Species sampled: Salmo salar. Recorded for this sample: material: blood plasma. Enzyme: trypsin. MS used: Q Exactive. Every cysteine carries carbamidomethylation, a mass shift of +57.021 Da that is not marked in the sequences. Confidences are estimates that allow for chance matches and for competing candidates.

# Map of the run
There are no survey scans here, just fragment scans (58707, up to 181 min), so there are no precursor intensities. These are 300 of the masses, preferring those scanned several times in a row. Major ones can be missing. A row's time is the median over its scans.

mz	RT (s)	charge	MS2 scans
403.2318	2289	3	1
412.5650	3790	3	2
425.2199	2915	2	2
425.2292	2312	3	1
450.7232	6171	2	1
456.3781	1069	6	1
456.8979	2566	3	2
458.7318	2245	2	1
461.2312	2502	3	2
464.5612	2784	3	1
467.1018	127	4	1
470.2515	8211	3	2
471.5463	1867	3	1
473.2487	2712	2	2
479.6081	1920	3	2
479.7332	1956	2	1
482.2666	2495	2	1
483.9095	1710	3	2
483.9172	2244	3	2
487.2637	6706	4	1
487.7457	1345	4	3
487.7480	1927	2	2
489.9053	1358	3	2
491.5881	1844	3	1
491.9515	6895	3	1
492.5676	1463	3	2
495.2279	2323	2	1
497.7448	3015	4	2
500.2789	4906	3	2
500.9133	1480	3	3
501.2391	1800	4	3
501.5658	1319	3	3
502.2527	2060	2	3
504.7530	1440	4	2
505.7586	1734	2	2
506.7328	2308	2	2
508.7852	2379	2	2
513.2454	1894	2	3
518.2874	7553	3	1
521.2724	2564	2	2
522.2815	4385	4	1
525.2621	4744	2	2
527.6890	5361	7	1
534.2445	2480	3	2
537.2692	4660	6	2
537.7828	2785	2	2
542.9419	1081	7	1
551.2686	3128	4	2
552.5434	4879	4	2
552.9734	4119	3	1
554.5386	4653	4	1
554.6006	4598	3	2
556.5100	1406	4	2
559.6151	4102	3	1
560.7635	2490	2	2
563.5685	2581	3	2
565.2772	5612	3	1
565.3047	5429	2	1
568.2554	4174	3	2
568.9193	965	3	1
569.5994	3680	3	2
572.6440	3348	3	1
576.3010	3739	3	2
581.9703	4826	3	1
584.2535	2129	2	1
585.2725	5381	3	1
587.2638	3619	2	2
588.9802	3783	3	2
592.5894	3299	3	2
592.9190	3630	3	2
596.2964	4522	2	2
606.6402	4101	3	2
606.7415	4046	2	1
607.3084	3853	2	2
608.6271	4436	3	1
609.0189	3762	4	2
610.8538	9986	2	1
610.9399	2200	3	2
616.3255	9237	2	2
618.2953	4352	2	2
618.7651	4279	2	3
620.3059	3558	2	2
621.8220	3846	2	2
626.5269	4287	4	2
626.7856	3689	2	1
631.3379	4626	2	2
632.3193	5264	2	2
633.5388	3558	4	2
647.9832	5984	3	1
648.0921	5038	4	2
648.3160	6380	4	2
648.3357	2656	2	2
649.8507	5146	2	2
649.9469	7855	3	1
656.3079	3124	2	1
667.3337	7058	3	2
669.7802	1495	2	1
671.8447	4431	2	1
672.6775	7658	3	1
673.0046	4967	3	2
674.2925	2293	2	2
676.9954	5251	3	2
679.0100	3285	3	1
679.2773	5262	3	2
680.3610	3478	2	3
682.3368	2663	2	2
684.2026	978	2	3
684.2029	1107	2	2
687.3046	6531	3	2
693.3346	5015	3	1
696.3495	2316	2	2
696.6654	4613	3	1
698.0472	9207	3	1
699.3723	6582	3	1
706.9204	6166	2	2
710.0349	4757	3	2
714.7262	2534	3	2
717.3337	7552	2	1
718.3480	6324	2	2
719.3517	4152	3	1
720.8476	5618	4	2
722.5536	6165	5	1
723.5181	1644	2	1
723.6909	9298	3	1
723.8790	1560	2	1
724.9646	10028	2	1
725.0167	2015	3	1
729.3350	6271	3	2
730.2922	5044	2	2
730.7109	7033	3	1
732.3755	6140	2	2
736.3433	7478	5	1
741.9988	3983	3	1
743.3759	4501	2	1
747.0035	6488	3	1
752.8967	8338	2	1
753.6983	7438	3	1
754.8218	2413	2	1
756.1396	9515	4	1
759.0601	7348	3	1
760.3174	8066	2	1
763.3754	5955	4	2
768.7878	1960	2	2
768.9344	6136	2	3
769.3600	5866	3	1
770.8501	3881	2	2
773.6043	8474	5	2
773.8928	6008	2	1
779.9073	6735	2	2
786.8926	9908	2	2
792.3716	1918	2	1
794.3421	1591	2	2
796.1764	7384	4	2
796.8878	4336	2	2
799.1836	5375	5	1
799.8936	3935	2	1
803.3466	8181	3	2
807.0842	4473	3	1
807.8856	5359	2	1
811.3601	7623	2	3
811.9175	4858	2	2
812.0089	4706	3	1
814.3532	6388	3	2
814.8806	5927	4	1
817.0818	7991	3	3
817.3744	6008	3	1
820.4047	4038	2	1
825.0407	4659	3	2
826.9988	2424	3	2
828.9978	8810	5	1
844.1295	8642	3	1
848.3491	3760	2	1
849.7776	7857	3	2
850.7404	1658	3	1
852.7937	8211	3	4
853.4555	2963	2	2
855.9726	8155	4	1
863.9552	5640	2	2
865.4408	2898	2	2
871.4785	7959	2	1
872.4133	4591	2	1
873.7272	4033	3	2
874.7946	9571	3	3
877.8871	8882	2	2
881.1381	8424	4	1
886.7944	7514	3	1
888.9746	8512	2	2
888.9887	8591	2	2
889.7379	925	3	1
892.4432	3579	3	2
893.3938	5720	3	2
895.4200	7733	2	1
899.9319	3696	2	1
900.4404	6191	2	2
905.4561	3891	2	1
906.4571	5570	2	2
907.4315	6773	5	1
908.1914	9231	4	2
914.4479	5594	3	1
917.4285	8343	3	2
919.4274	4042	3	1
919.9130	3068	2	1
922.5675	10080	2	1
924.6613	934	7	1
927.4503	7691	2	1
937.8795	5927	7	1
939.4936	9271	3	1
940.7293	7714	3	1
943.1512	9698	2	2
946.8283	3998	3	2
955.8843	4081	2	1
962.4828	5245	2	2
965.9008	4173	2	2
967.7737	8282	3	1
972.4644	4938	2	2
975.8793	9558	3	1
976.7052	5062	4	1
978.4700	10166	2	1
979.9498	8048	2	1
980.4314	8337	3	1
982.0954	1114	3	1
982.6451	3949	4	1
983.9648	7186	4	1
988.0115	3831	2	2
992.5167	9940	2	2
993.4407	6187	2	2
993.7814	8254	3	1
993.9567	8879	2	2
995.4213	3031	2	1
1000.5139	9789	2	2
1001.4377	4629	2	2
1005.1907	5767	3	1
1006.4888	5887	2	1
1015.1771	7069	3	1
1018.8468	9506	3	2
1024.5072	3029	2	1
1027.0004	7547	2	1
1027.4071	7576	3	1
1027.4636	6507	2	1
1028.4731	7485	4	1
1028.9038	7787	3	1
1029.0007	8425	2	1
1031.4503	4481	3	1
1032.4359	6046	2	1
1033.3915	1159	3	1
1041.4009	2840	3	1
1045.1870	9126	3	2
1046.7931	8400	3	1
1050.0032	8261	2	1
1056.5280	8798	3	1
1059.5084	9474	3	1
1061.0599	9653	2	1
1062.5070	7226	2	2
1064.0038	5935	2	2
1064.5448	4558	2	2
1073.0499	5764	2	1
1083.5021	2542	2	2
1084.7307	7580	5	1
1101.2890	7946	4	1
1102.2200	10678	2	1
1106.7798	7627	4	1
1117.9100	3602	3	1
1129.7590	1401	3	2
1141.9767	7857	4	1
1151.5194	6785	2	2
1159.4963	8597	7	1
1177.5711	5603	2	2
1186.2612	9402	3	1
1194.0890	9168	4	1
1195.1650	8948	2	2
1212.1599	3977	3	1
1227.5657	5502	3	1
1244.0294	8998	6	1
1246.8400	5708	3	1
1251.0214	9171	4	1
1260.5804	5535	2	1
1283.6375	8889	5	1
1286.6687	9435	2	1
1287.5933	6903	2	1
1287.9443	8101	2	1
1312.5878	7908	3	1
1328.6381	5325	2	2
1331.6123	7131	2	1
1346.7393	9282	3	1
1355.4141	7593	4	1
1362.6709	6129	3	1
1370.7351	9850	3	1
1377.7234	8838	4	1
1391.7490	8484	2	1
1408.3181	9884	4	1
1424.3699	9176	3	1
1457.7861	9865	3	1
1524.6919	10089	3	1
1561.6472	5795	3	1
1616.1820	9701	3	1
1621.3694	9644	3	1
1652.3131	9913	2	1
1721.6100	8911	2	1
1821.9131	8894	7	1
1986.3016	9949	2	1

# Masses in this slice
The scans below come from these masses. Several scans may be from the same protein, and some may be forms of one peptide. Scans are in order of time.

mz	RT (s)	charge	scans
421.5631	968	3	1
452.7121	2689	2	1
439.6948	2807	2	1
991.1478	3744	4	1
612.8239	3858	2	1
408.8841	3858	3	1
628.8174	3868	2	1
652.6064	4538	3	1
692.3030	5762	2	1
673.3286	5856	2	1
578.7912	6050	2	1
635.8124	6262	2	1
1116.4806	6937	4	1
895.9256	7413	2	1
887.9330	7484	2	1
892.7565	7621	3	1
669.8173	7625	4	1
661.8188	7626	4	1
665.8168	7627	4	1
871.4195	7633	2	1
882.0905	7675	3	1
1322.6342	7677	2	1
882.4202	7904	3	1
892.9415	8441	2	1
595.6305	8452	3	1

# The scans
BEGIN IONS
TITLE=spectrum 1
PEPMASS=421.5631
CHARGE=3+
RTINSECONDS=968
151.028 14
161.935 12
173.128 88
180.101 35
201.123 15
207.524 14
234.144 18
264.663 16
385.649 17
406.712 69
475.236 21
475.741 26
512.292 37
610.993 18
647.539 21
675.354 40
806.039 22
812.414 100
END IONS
Ranked matches:
- TVLHHYSHLR (confidence 0.99)
Assigned peaks: {"a2": 173.128, "b2": 201.123, "y6²⁺": 406.712, "y7²⁺": 475.236, "y4": 512.292, "y5": 675.354, "y6": 812.414}

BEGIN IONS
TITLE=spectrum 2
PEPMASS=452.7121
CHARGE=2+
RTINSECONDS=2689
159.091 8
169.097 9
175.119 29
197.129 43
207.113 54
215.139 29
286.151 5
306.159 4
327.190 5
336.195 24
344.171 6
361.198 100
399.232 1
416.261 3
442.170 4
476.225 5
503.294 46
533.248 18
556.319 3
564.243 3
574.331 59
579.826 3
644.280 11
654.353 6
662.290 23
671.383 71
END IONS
Ranked matches:
- ELEGDWR (confidence 0.99)
Assigned peaks: {"Imm-W": 159.091, "y1": 175.119, "a2": 215.139, "y2-NH3": 344.171, "y2": 361.198, "y3": 476.225, "y4": 533.248, "y5-H2O": 644.280, "y5": 662.290}

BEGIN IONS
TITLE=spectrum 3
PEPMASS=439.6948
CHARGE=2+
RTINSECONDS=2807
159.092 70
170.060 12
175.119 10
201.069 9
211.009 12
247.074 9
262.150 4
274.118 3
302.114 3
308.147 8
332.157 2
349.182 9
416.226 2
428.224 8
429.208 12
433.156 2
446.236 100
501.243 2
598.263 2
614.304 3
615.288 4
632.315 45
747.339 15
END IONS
Ranked matches:
- MDWPSSR (confidence 0.99)
Assigned peaks: {"Imm-W": 159.092, "y1": 175.119, "b2": 247.074, "y2": 262.150, "int DW-CO": 274.118, "int DW": 302.114, "y5-NH3²⁺": 308.147, "y3-NH3": 332.157, "y3": 349.182, "y4-H2O": 428.224, "y4-NH3": 429.208, "b3": 433.156, "y4": 446.236, "y5-H2O": 614.304, "y5-NH3": 615.288, "y5": 632.315, "y6": 747.339}

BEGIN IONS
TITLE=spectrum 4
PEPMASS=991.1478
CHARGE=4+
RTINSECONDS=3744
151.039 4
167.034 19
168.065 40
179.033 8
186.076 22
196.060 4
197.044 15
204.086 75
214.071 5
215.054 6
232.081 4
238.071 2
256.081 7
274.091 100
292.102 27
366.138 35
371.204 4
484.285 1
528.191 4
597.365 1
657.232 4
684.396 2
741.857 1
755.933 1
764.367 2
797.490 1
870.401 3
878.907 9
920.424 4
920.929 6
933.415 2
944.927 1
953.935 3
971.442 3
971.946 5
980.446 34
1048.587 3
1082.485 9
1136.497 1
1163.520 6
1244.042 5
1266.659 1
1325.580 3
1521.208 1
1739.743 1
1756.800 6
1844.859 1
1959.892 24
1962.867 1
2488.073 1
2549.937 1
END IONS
Ranked matches:
- DN[Glycan:HexNAc4Hex5NeuAc2]CTSMGGHLSILHSK (confidence 0.90)
Assigned peaks: {"HexNAc-2H2O oxonium": 168.065, "HexNAc-H2O oxonium": 186.076, "HexNAc oxonium": 204.086, "NeuAc-H2O oxonium": 274.091, "NeuAc oxonium": 292.102, "HexHexNAc oxonium": 366.138, "y3": 371.204, "y4": 484.285, "Hex2HexNAc oxonium": 528.191, "y5": 597.365, "HexHexNAcNeuAc oxonium": 657.232, "y6": 684.396, "y14²⁺": 764.367, "y7": 797.490, "Y0²⁺": 878.907, "Y1²⁺": 980.446, "y10": 1048.587, "Y4²⁺": 1244.042, "y12": 1266.659, "Y0": 1756.800, "Y1": 1959.892}

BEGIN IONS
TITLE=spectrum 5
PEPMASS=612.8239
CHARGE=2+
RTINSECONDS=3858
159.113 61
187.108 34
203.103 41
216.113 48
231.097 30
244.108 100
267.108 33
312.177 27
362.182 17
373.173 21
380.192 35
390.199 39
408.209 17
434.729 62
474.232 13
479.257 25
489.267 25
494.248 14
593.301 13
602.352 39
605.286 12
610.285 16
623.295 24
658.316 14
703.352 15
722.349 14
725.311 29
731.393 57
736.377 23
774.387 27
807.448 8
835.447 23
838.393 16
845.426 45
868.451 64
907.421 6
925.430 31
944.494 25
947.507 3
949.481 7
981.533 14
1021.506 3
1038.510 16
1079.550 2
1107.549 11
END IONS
Ranked matches:
- GWLHELVNEK (confidence 0.99)
Assigned peaks: {"a2": 216.113, "b2": 244.108, "int HE": 267.108, "int LHE-H2O": 362.182, "y3-NH3": 373.173, "int LHE": 380.192, "y3": 390.199, "y7²⁺": 434.729, "int HELV": 479.257, "y4": 489.267, "b4": 494.248, "y5": 602.352, "b5-H2O": 605.286, "b5": 623.295, "y6": 731.393, "b6": 736.377, "a7": 807.448, "b7": 835.447, "y7": 868.451, "b8": 949.481, "y8": 981.533}

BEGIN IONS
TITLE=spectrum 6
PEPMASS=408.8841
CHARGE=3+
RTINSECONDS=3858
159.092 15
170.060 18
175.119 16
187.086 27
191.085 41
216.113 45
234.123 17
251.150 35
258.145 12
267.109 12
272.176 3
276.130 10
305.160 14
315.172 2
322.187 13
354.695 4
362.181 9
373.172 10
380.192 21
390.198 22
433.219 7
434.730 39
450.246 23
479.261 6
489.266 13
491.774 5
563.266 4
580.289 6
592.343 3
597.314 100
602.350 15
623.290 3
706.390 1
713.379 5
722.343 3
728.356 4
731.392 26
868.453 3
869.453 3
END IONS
Same neutral mass as scan 5, at another charge and at about the same time. Recurring here: scan 5's b5, y3, y4, y5, y6, y7 and y7²⁺.
Ranked matches:
- GWLHELVNEK (confidence 0.99)
Assigned peaks: {"Imm-W": 159.092, "y3-NH3²⁺": 187.086, "a2": 216.113, "y2-H2O": 258.145, "int LHE-H2O": 362.181, "y3-NH3": 373.172, "int LHE": 380.192, "y3": 390.198, "y7²⁺": 434.730, "int HELV": 479.261, "y4": 489.266, "y5": 602.350, "b5": 623.290, "y6-H2O": 713.379, "y6": 731.392, "y7": 868.453, "y7 iso1": 869.453}

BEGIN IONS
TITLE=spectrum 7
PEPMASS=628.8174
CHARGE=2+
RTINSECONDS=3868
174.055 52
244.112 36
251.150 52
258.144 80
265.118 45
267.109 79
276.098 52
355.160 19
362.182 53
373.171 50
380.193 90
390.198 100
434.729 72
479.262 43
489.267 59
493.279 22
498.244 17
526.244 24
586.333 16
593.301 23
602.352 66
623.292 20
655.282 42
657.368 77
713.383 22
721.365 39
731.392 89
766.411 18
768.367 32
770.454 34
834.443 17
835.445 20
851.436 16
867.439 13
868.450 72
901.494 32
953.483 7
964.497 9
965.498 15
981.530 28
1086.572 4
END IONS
Relative to scan 5, the neutral mass is about 31.99 Da heavier. The peaks in common include scan 5's y3, y4, y5, y6, y7, y7²⁺ and y8. Shifted by that mass: that scan's b2 to 276.098, b4 to 526.244, b5 to 655.282, b6 to 768.367, b7 to 867.439.
Ranked matches:
- GW[Dioxidation]LHELVNEK (confidence 0.90)
Assigned peaks: {"int LH": 251.150, "y2-H2O": 258.144, "int HE": 267.109, "b2": 276.098, "int LHE-H2O": 362.182, "y3-NH3": 373.171, "int LHE": 380.193, "y3": 390.198, "y7²⁺": 434.729, "int HELV": 479.262, "y4": 489.267, "int LHEL": 493.279, "a4": 498.244, "b4": 526.244, "y5": 602.352, "b5": 655.282, "y6-H2O": 713.383, "y6": 731.392, "b6": 768.367, "b7": 867.439, "y7": 868.450, "y8": 981.530}

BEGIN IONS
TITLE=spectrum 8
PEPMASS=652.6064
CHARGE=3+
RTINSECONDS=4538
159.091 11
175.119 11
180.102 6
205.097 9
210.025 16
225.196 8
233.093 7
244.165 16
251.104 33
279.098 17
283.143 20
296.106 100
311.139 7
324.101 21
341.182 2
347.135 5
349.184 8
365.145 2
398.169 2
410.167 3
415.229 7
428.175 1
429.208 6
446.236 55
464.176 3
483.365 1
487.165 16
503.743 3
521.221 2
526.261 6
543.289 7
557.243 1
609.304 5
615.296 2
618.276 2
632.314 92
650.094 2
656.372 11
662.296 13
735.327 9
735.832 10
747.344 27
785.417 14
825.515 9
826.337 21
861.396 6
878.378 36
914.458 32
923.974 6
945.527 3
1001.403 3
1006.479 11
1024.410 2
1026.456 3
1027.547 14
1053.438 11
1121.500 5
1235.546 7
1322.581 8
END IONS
Relative to scan 3, this peptide measures about 1077.42 Da heavier. Shared peaks include scan 3's y1, y3, y4, y5 and y6.
Ranked matches:
- CYYFSNDKMDWPSSR (confidence 0.99)
Assigned peaks: {"Imm-W": 159.091, "y1": 175.119, "int YF-CO": 283.143, "a2": 296.106, "int YF": 311.139, "b2": 324.101, "y3": 349.184, "int YFS": 398.169, "y4-NH3": 429.208, "y4": 446.236, "int FSND": 464.176, "b3": 487.165, "y8²⁺": 503.743, "y10²⁺": 618.276, "y5": 632.314, "y12²⁺": 735.327, "y12²⁺ iso1": 735.832, "y6": 747.344, "y7": 878.378, "y8": 1006.479, "y9": 1121.500, "y10": 1235.546, "y11": 1322.581}

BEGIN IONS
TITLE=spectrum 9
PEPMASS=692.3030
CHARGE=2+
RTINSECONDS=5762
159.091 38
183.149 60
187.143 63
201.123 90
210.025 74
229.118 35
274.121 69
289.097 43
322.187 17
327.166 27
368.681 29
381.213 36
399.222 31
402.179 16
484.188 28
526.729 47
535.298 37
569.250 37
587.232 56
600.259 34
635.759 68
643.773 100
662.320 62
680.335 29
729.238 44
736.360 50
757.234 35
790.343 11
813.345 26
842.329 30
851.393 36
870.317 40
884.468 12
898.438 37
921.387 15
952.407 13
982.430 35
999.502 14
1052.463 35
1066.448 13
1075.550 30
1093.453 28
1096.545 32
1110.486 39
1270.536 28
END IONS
Ranked matches:
- ICQMDAIPITSP plus a calcium ion in place of two protons (+37.947 Da), site not determined (confidence 0.90)
Assigned peaks: {"b2": 274.121, "y4-H2O": 399.222, "b3": 402.179, "a6": 729.238, "b6": 757.234, "a7": 842.329, "y8": 851.393, "b7": 870.317, "y9": 982.430, "y10-NH3": 1093.453, "y10": 1110.486, "y11": 1270.536}

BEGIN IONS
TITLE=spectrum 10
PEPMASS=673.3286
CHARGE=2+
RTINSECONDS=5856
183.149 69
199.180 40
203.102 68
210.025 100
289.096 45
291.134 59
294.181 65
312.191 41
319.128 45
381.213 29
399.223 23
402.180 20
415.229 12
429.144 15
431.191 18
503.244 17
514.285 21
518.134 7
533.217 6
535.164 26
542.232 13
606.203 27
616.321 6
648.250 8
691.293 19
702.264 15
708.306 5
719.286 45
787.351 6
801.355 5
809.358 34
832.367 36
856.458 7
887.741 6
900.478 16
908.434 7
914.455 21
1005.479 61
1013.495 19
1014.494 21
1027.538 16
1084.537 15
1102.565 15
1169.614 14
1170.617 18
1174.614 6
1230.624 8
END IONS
Compared with scan 9, this peptide measures about 37.95 Da lighter. Shared peaks include that scan's b3. Moved by the same mass: scan 9's b6 to 719.286, b7 to 832.367.
Ranked matches:
- ICQMDAIPITSP (confidence 0.99)
Assigned peaks: {"y2": 203.102, "int PIT-H2O": 294.181, "int PIT": 312.191, "y4-H2O": 399.223, "b3": 402.180, "y5": 514.285, "b4": 533.217, "int CQMD": 535.164, "b5": 648.250, "a6": 691.293, "b6-NH3": 702.264, "b6": 719.286, "b7": 832.367}
Another precursor seems to contribute: LLLPVTCEFPR, charge 2, m/z 672.87; its peaks: y6 809.358, y7 908.434, y8 1005.479, b10 1170.617

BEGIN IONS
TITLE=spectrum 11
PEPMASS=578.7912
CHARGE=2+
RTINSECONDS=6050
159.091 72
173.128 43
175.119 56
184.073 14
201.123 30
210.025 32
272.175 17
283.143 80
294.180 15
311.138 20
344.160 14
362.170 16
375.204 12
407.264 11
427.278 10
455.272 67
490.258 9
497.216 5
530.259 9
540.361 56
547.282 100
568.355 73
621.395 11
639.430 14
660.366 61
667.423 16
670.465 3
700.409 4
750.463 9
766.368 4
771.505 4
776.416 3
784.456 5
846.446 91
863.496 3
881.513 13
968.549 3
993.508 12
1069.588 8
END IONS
Ranked matches:
- YFWIGLSDR (confidence 0.99)
Assigned peaks: {"Imm-W": 159.091, "int LS-CO": 173.128, "y1": 175.119, "int LS": 201.123, "a2": 283.143, "b2": 311.138, "y4": 490.258, "b3": 497.216, "y5-NH3": 530.259, "y5": 547.282, "y6": 660.366, "y7": 846.446, "y8": 993.508}

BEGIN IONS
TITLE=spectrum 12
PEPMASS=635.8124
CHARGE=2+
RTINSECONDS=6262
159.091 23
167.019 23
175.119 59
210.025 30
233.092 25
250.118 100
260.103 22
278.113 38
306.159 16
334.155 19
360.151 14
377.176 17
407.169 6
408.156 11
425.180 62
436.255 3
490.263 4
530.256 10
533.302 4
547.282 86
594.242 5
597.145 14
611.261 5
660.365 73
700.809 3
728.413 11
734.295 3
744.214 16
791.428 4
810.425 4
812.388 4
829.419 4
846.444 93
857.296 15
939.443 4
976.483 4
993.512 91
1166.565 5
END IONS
Relative to scan 11, this peptide measures about 114.04 Da heavier. The peaks in common include scan 11's y1, y4, y5, y6, y7 and y8. Moved by the same mass: that scan's b2 to 425.180 (b3 here), b3 to 611.261 (b4 here).
Ranked matches:
- NYFWIGLSDR (confidence 0.99)
Assigned peaks: {"Imm-W": 159.091, "y1": 175.119, "a2": 250.118, "b2-H2O": 260.103, "b2": 278.113, "int FW-CO": 306.159, "int FW": 334.155, "y3-NH3": 360.151, "y3": 377.176, "b3-H2O": 407.169, "b3-NH3": 408.156, "b3": 425.180, "y4": 490.263, "y5-NH3": 530.256, "y5": 547.282, "b4": 611.261, "y6": 660.365, "y7-NH3": 829.419, "y7": 846.444, "y8-NH3": 976.483, "y8": 993.512}

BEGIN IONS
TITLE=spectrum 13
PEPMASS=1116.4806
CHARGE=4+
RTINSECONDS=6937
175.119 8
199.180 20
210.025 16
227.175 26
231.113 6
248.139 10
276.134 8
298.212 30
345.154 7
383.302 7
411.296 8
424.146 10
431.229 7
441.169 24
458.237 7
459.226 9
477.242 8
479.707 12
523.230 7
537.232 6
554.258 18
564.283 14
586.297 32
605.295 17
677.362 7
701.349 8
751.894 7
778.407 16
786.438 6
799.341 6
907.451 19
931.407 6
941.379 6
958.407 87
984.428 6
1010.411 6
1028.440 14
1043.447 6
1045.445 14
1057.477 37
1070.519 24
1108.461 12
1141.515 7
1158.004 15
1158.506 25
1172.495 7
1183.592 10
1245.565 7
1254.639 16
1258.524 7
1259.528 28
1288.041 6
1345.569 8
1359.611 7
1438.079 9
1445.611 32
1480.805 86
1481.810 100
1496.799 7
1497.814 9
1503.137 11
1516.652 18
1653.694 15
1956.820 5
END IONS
Ranked matches:
- QFSLEPDNNISGGVEGEDCVVMESNTHAWSDVPCDFTYR selected as M+1 (confidence 0.85)
Assigned peaks: {"y1": 175.119, "a2": 248.139, "b2": 276.134, "b3-H2O": 345.154, "int PDNN": 441.169, "b4-H2O": 458.237, "b4-NH3": 459.226, "y7²⁺": 479.707, "int PDNNI": 554.258, "y4": 586.297, "b5": 605.295, "b8": 931.407, "y7-NH3": 941.379, "y7": 958.407, "b9-NH3": 1028.440, "b9": 1045.445, "y8": 1057.477, "y18²⁺": 1108.461, "b10-NH3": 1141.515, "y19²⁺": 1158.004, "y19²⁺ iso1": 1158.506, "y9": 1172.495, "b11": 1245.565, "y10": 1259.528, "b13": 1359.611, "y24²⁺": 1438.079, "y11": 1445.611, "y12": 1516.652, "y13": 1653.694}

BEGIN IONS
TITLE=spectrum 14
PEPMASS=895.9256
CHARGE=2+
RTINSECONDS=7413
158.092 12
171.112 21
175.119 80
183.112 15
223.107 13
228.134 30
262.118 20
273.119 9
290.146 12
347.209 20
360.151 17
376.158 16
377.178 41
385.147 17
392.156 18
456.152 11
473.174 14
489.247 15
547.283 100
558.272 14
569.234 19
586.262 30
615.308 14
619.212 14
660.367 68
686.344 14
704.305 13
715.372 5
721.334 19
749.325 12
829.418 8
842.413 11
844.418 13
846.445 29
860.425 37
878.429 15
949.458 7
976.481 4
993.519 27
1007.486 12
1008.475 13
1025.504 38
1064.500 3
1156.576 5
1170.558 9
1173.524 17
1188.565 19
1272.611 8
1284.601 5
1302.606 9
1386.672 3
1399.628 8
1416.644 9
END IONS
Compared with scan 12, this peptide measures about 520.23 Da heavier. Shared peaks include scan 12's y1, y3, y5 and y6.
Ranked matches:
- IGGFNNYFW[Dioxidation]IGLSDR (confidence 0.65)
Assigned peaks: {"y1-NH3": 158.092, "b2": 171.112, "y1": 175.119, "b3": 228.134, "int FN": 262.118, "y2-NH3": 273.119, "y2": 290.146, "y3-NH3": 360.151, "int FNN": 376.158, "y3": 377.178, "int NNY": 392.156, "b5": 489.247, "y5": 547.283, "b6-NH3": 586.262, "y6": 660.367, "b7-NH3": 749.325, "y7-H2O": 860.425, "y7": 878.429, "y8-H2O": 1007.486, "y8-NH3": 1008.475, "y8": 1025.504, "y9-H2O": 1170.558, "y9": 1188.565, "y10-H2O": 1284.601, "y10": 1302.606, "y11-NH3": 1399.628, "y11": 1416.644}

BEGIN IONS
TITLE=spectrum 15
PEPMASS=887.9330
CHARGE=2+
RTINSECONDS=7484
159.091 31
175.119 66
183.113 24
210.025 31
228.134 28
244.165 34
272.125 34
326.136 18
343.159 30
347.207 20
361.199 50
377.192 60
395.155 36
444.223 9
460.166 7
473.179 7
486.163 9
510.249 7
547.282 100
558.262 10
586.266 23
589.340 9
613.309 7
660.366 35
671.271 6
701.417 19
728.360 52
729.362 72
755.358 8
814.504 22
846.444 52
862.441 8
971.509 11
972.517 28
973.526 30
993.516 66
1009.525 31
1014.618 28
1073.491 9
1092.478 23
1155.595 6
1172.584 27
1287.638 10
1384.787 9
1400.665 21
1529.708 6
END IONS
Ranked matches: no peptide assigned

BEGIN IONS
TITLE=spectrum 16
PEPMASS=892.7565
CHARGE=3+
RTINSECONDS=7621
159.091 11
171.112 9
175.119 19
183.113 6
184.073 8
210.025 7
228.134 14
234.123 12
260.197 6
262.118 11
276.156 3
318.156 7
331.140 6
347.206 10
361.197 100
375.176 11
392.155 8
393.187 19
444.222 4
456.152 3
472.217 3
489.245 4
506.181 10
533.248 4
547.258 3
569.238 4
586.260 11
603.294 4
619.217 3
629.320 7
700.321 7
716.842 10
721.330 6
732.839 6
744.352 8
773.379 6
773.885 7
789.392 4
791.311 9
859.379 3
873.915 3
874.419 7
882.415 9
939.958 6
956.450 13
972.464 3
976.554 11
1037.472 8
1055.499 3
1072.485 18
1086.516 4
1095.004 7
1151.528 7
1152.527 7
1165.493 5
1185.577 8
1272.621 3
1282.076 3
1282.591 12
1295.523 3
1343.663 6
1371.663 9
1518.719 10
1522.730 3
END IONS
Compared with scan 2, this peptide measures about 1771.84 Da heavier. Shared peaks include that scan's y1, y2 and y4.
Ranked matches:
- IGGFNNYFW[Dioxidation]IGLSDRELEGDWR (confidence 0.80)
Assigned peaks: {"Imm-W": 159.091, "b2": 171.112, "y1": 175.119, "b3": 228.134, "int FN-CO": 234.123, "int FN": 262.118, "y2": 361.197, "int NNY": 392.155, "b5-NH3": 472.217, "b5": 489.245, "y4": 533.248, "b6-NH3": 586.260, "b6": 603.294, "y12²⁺": 716.842, "y13²⁺": 773.379, "y13²⁺ iso1": 773.885, "y14-NH3²⁺": 873.915, "y14²⁺": 882.415, "y18²⁺": 1151.528, "y21²⁺": 1282.076}

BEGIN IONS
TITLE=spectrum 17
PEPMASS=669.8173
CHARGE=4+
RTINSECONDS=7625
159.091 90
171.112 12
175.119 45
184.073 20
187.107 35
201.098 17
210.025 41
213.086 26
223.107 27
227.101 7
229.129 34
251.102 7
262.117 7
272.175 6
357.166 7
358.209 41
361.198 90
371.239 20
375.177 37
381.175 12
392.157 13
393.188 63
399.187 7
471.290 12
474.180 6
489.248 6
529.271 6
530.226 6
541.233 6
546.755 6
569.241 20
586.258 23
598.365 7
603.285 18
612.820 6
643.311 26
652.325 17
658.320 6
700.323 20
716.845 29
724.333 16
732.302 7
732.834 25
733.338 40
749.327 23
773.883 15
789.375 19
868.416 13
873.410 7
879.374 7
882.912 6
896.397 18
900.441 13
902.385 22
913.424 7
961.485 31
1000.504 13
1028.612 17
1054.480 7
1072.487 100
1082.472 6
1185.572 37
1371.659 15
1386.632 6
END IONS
Ranked matches:
- IGGFNNYFWIGLSDRELEGDW[Dioxidation]R (confidence 0.35)
Assigned peaks: {"Imm-W": 159.091, "b2": 171.112, "y1": 175.119, "int GGF": 262.117, "y2-H2O": 375.177, "int NNY": 392.157, "y2": 393.188, "b5": 489.248, "y8²⁺": 546.755, "b6-NH3": 586.258, "b6": 603.285, "y12-NH3²⁺": 724.333, "y12²⁺": 732.834, "y12²⁺ iso1": 733.338, "b7-NH3": 749.327, "y13²⁺": 789.375, "y14-H2O²⁺": 873.410, "b8-NH3": 896.397, "b8": 913.424, "b9-NH3": 1082.472}

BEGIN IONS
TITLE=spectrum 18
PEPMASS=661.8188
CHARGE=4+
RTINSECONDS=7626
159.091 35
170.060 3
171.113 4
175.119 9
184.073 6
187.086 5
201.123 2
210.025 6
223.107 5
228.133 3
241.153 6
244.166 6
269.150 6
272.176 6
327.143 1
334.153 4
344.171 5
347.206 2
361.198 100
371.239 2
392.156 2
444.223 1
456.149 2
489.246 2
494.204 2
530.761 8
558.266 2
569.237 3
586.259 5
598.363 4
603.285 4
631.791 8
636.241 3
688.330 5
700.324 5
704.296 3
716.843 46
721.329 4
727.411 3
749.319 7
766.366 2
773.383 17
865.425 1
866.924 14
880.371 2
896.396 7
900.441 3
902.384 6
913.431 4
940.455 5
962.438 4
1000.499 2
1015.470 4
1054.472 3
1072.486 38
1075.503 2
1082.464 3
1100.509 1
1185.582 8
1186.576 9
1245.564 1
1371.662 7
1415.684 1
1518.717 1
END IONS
Ranked matches:
- IGGFNNYFWIGLSDRELEGDWR (confidence 0.99)
Assigned peaks: {"Imm-W": 159.091, "b2": 171.113, "y1": 175.119, "int LS": 201.123, "b3": 228.133, "int FW": 334.153, "y2-NH3": 344.171, "y2": 361.198, "int NNY": 392.156, "b5": 489.246, "y8²⁺": 530.761, "b6-NH3": 586.259, "b6": 603.285, "y10²⁺": 631.791, "y11²⁺": 688.330, "y12²⁺": 716.843, "b7-NH3": 749.319, "y13²⁺": 773.383, "b8-NH3": 896.396, "b9-NH3": 1082.464}

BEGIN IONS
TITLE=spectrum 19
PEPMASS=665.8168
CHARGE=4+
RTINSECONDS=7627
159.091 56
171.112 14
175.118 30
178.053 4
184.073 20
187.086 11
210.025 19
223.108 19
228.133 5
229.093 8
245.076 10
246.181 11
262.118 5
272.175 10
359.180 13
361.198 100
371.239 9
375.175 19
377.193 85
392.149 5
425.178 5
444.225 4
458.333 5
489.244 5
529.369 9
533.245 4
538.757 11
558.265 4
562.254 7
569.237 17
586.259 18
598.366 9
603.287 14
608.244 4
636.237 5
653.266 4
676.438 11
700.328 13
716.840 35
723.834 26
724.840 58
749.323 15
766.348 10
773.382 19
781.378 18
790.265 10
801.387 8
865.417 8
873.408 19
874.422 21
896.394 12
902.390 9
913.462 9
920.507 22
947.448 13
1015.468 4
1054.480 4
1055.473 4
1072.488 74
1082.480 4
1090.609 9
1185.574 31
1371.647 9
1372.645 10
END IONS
Against scan 18, the neutral mass is about 15.99 Da heavier. Recurring here: scan 18's b2, b3, b5, b6 and y1. Moved by the same mass, divided by the ion's charge: that scan's y2 to 377.193, y8²⁺ to 538.757, y12²⁺ to 724.840, y13²⁺ to 781.378.
Ranked matches:
- IGGFNNYFWIGLSDRELEGDW[Oxidation]R (confidence 0.60)
- IGGFNNYFW[Oxidation]IGLSDRELEGDWR (confidence 0.05)
Same sequence; the site is what is uncertain.
Assigned peaks (first sequence): {"Imm-W": 159.091, "b2": 171.112, "y1": 175.118, "b3": 228.133, "int GGF": 262.118, "y2-H2O": 359.180, "y2": 377.193, "int NYF": 425.178, "b5": 489.244, "y8²⁺": 538.757, "b6-NH3": 586.259, "b6": 603.287, "y12²⁺": 724.840, "b7-NH3": 749.323, "b7": 766.348, "y13²⁺": 781.378, "y14-H2O²⁺": 865.417, "y14²⁺": 874.422, "b8-NH3": 896.394, "y7-H2O": 902.390, "b9-NH3": 1082.480}

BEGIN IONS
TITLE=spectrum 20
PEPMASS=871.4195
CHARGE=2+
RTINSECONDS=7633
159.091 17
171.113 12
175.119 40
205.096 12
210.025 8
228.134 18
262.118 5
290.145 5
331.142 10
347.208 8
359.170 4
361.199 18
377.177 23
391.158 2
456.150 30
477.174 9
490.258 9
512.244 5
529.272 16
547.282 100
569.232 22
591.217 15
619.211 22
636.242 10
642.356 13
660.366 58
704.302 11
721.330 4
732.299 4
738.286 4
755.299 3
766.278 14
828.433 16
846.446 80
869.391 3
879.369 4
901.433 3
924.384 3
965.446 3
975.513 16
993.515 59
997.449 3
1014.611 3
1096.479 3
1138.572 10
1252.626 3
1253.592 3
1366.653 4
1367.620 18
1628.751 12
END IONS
Ranked matches:
- IGGFNN[Ammonia-loss]YFWIGLSDR (confidence 0.45)
- IGGFN[Ammonia-loss]NYFWIGLSDR (confidence 0.30)
Same sequence; the site is what is uncertain.
Assigned peaks (first sequence): {"Imm-W": 159.091, "b2": 171.113, "y1": 175.119, "int GF": 205.096, "b3": 228.134, "int FN": 262.118, "y2": 290.145, "y3-H2O": 359.170, "y3": 377.177, "y4": 490.258, "y5-H2O": 529.272, "y5": 547.282, "b6-NH3": 569.232, "y6-H2O": 642.356, "y6": 660.366, "b7-NH3": 732.299, "y7-H2O": 828.433, "y7": 846.446, "b8-NH3": 879.369, "y8": 993.515, "y9-H2O": 1138.572, "y10": 1253.592, "y14": 1628.751}

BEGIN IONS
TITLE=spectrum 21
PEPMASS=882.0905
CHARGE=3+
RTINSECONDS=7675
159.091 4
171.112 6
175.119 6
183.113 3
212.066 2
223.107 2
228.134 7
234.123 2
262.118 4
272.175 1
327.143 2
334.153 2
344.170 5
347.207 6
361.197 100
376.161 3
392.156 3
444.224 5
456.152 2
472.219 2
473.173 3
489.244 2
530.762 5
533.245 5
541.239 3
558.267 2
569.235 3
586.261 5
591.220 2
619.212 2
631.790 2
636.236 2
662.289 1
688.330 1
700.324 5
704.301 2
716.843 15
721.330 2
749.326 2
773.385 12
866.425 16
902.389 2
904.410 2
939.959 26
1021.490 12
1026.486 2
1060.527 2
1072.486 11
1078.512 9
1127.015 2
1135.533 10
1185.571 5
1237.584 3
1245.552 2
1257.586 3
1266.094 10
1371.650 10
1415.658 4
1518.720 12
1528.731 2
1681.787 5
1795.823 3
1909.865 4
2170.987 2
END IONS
Same neutral mass as scan 18, at another charge. The peaks in common include scan 18's b5, y1, y2, y8²⁺, y10²⁺, y11²⁺, y12²⁺ and y13²⁺.
Ranked matches:
- IGGFNNYFWIGLSDRELEGDWR (confidence 0.99)
Assigned peaks: {"Imm-W": 159.091, "b2": 171.112, "y1": 175.119, "b3": 228.134, "int FN-CO": 234.123, "int FN": 262.118, "int FW": 334.153, "y2-NH3": 344.170, "y2": 361.197, "int FNN": 376.161, "int NNY": 392.156, "b5-NH3": 472.219, "b5": 489.244, "y8²⁺": 530.762, "y4": 533.245, "b6-NH3": 586.261, "y10²⁺": 631.790, "y5": 662.289, "y11²⁺": 688.330, "y12²⁺": 716.843, "b7-NH3": 749.326, "y13²⁺": 773.385, "y14²⁺": 866.425, "y7": 904.410, "y15²⁺": 939.959, "y16²⁺": 1021.490, "y17²⁺": 1078.512, "y18-NH3²⁺": 1127.015, "y18²⁺": 1135.533, "y20²⁺": 1237.584, "y10-NH3": 1245.552, "y21-NH3²⁺": 1257.586, "y21²⁺": 1266.094, "y12-NH3": 1415.658, "y13-NH3": 1528.731}

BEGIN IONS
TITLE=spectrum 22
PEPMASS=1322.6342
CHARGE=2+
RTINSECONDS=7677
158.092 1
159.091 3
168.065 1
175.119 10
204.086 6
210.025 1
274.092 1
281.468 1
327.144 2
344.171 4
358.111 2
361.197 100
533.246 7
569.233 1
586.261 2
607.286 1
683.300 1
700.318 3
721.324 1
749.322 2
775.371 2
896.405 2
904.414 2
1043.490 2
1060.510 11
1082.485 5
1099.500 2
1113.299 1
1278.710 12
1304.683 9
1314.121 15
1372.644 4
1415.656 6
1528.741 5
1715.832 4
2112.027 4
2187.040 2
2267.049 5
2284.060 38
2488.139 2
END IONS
Same neutral mass as scan 21, in a different charge state and at about the same time. The peaks in common include scan 21's y1, y2, y4 and y7.
Ranked matches:
- IGGFNNYFWIGLSDRELEGDWR (confidence 0.90)
Assigned peaks: {"y1-NH3": 158.092, "Imm-W": 159.091, "y1": 175.119, "y2-NH3": 344.171, "y2": 361.197, "y4": 533.246, "b6-NH3": 586.261, "b7-NH3": 749.322, "y6": 775.371, "y7": 904.414, "y8-NH3": 1043.490, "y8": 1060.510, "b9": 1099.500, "p-NH3²⁺": 1314.121, "y12-NH3": 1415.656, "y13-NH3": 1528.741, "b18": 2112.027, "b20-NH3": 2267.049, "b20": 2284.060}

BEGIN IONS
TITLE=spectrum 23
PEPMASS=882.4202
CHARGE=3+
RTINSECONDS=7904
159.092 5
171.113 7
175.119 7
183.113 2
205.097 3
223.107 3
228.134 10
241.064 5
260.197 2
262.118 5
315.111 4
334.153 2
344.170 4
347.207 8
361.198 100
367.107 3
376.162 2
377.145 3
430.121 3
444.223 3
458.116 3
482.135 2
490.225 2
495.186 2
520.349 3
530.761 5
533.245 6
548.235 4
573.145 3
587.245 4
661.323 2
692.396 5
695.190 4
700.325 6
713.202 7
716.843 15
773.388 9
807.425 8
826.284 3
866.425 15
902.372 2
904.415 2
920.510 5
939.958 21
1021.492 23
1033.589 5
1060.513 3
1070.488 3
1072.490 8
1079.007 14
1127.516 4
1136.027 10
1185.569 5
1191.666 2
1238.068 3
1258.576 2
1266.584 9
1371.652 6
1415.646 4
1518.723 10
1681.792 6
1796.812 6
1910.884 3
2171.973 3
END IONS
Compared with scan 22, this peptide measures about 0.98 Da heavier. Shared peaks include scan 22's y1, y2, y4, y7 and y8.
Ranked matches:
- IGGFNN[Deamidated]YFWIGLSDRELEGDWR (confidence 0.90)
- IGGFN[Deamidated]NYFWIGLSDRELEGDWR (confidence 0.05)
Same sequence; the site is what is uncertain.
Assigned peaks (first sequence): {"Imm-W": 159.092, "b2": 171.113, "y1": 175.119, "int GF": 205.097, "b3": 228.134, "int FN": 262.118, "int FW": 334.153, "y2-NH3": 344.170, "y2": 361.198, "int GGFN": 376.162, "int FNN[Deamidated]": 377.145, "y8²⁺": 530.761, "y4": 533.245, "b6-NH3": 587.245, "y12²⁺": 716.843, "y13²⁺": 773.388, "y14²⁺": 866.425, "y7": 904.415, "y15²⁺": 939.958, "y16²⁺": 1021.492, "y8": 1060.513, "y17-NH3²⁺": 1070.488, "y17²⁺": 1079.007, "y18-NH3²⁺": 1127.516, "y18²⁺": 1136.027, "y20²⁺": 1238.068, "y21²⁺": 1266.584, "y12-NH3": 1415.646}

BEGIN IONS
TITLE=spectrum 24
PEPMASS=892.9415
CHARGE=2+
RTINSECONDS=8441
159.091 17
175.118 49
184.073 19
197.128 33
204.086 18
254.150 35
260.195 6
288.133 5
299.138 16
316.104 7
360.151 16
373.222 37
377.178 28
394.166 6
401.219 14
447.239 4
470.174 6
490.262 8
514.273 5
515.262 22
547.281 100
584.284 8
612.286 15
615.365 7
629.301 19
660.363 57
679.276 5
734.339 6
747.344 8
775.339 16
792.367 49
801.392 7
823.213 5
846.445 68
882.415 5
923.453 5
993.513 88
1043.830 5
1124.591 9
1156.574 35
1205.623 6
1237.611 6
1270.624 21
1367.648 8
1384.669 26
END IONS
Against scan 12, the neutral mass is about 514.26 Da heavier. Shared peaks include scan 12's y1, y3, y4, y5, y6, y7 and y8. Shifted by that mass: that scan's b2 to 792.367 (b7 here).
Ranked matches:
- [Delta:H(2)C(2)]-IGGFNNYFWIGLSDR (confidence 0.85)
Assigned peaks: {"Imm-W": 159.091, "y1": 175.118, "b2": 197.128, "b3": 254.150, "y3-NH3": 360.151, "a4": 373.222, "y3": 377.178, "b4": 401.219, "int FWI": 447.239, "y4": 490.262, "b5": 515.262, "y5": 547.281, "b6-NH3": 612.286, "b6": 629.301, "y6": 660.363, "b7-NH3": 775.339, "b7": 792.367, "y7": 846.445, "y8": 993.513, "y9": 1156.574, "y10": 1270.624, "y11-NH3": 1367.648, "y11": 1384.669}

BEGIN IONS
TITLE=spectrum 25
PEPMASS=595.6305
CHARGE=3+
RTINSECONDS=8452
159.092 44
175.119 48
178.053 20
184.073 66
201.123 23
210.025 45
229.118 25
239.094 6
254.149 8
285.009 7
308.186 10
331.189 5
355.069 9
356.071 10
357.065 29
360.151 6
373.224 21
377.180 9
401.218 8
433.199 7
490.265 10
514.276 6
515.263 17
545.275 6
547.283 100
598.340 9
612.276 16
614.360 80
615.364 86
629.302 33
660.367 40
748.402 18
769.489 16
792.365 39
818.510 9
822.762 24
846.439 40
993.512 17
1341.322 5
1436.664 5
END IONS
The same neutral mass as scan 24, in a different charge state and at about the same time. The peaks in common include scan 24's b7, y1, y3, y4, y5, y6, y7 and y8.
Ranked matches:
- [Delta:H(2)C(2)]-IGGFNNYFWIGLSDR (confidence 0.80)
Assigned peaks: {"Imm-W": 159.092, "y1": 175.119, "int LS": 201.123, "b3": 254.149, "y3-NH3": 360.151, "a4": 373.224, "y3": 377.180, "b4": 401.218, "y4": 490.265, "b5": 515.263, "y5": 547.283, "b6-NH3": 612.276, "b6": 629.302, "y6": 660.367, "b7": 792.365, "y7": 846.439, "y8": 993.512}

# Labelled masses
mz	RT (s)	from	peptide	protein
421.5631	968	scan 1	TVLHHYSHLR	C type lectin receptor B isoform X1 (A0ABM3ERE1)
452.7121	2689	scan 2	ELEGDWR	C type lectin receptor B isoform X1 (A0ABM3ERE1)
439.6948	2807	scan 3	MDWPSSR	C type lectin receptor B isoform X1 (A0ABM3ERE1)
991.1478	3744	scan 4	DN[Glycan:HexNAc4Hex5NeuAc2]CTSMGGHLSILHSK	C type lectin receptor B isoform X1 (A0ABM3ERE1)
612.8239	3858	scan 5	GWLHELVNEK	C type lectin receptor B isoform X1 (A0ABM3ERE1)
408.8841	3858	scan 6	GWLHELVNEK	C type lectin receptor B isoform X1 (A0ABM3ERE1)
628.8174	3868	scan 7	GW[Dioxidation]LHELVNEK	C type lectin receptor B isoform X1 (A0ABM3ERE1)
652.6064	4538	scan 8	CYYFSNDKMDWPSSR	C type lectin receptor B isoform X1 (A0ABM3ERE1)
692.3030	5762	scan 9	ICQMDAIPITSP with a calcium ion in place of two protons (+37.947 Da) (unlocalised)	C type lectin receptor B isoform X1 (A0ABM3ERE1)
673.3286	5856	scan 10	ICQMDAIPITSP	C type lectin receptor B isoform X1 (A0ABM3ERE1)
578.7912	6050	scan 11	YFWIGLSDR	C type lectin receptor B isoform X1 (A0ABM3ERE1)
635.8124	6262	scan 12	NYFWIGLSDR	C type lectin receptor B isoform X1 (A0ABM3ERE1)
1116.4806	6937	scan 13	QFSLEPDNNISGGVEGEDCVVMESNTHAWSDVPCDFTYR selected as M+1	C type lectin receptor B isoform X1 (A0ABM3ERE1)
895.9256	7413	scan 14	IGGFNNYFW[Dioxidation]IGLSDR (uncertain)	C type lectin receptor B isoform X1 (A0ABM3ERE1), if the peptide is right
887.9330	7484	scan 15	unassigned	-
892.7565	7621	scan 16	IGGFNNYFW[Dioxidation]IGLSDRELEGDWR (uncertain)	C type lectin receptor B isoform X1 (A0ABM3ERE1), if the peptide is right
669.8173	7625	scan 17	IGGFNNYFWIGLSDRELEGDW[Dioxidation]R (only a guess)	C type lectin receptor B isoform X1 (A0ABM3ERE1), if the peptide is right
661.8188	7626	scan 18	IGGFNNYFWIGLSDRELEGDWR	C type lectin receptor B isoform X1 (A0ABM3ERE1)
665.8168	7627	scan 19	IGGFNNYFWIGLSDRELEGDW[Oxidation]R (uncertain)	C type lectin receptor B isoform X1 (A0ABM3ERE1), if the peptide is right
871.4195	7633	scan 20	IGGFNN[Ammonia-loss]YFWIGLSDR (only a guess)	C type lectin receptor B isoform X1 (A0ABM3ERE1), if the peptide is right
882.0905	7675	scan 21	IGGFNNYFWIGLSDRELEGDWR	C type lectin receptor B isoform X1 (A0ABM3ERE1)
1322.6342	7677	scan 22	IGGFNNYFWIGLSDRELEGDWR	C type lectin receptor B isoform X1 (A0ABM3ERE1)
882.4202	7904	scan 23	IGGFNN[Deamidated]YFWIGLSDRELEGDWR (site uncertain)	C type lectin receptor B isoform X1 (A0ABM3ERE1)
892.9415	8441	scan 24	[Delta:H(2)C(2)]-IGGFNNYFWIGLSDR	C type lectin receptor B isoform X1 (A0ABM3ERE1)
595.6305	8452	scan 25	[Delta:H(2)C(2)]-IGGFNNYFWIGLSDR (uncertain)	C type lectin receptor B isoform X1 (A0ABM3ERE1), if the peptide is right

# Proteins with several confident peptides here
- Scans 1, 2, 3, 4, 5, 6, 7, 8, 9, 10, 11, 12, 13, 18, 21, 22, 23 and 24: 12 peptides of C type lectin receptor B isoform X1 (LOC100136447, A0ABM3ERE1). These scans cover residues 84-93, 116-156, 169-190, 204-242 and 244-255 of its 255 residues. Scans 14, 16, 17, 19, 20 and 25 may belong here too.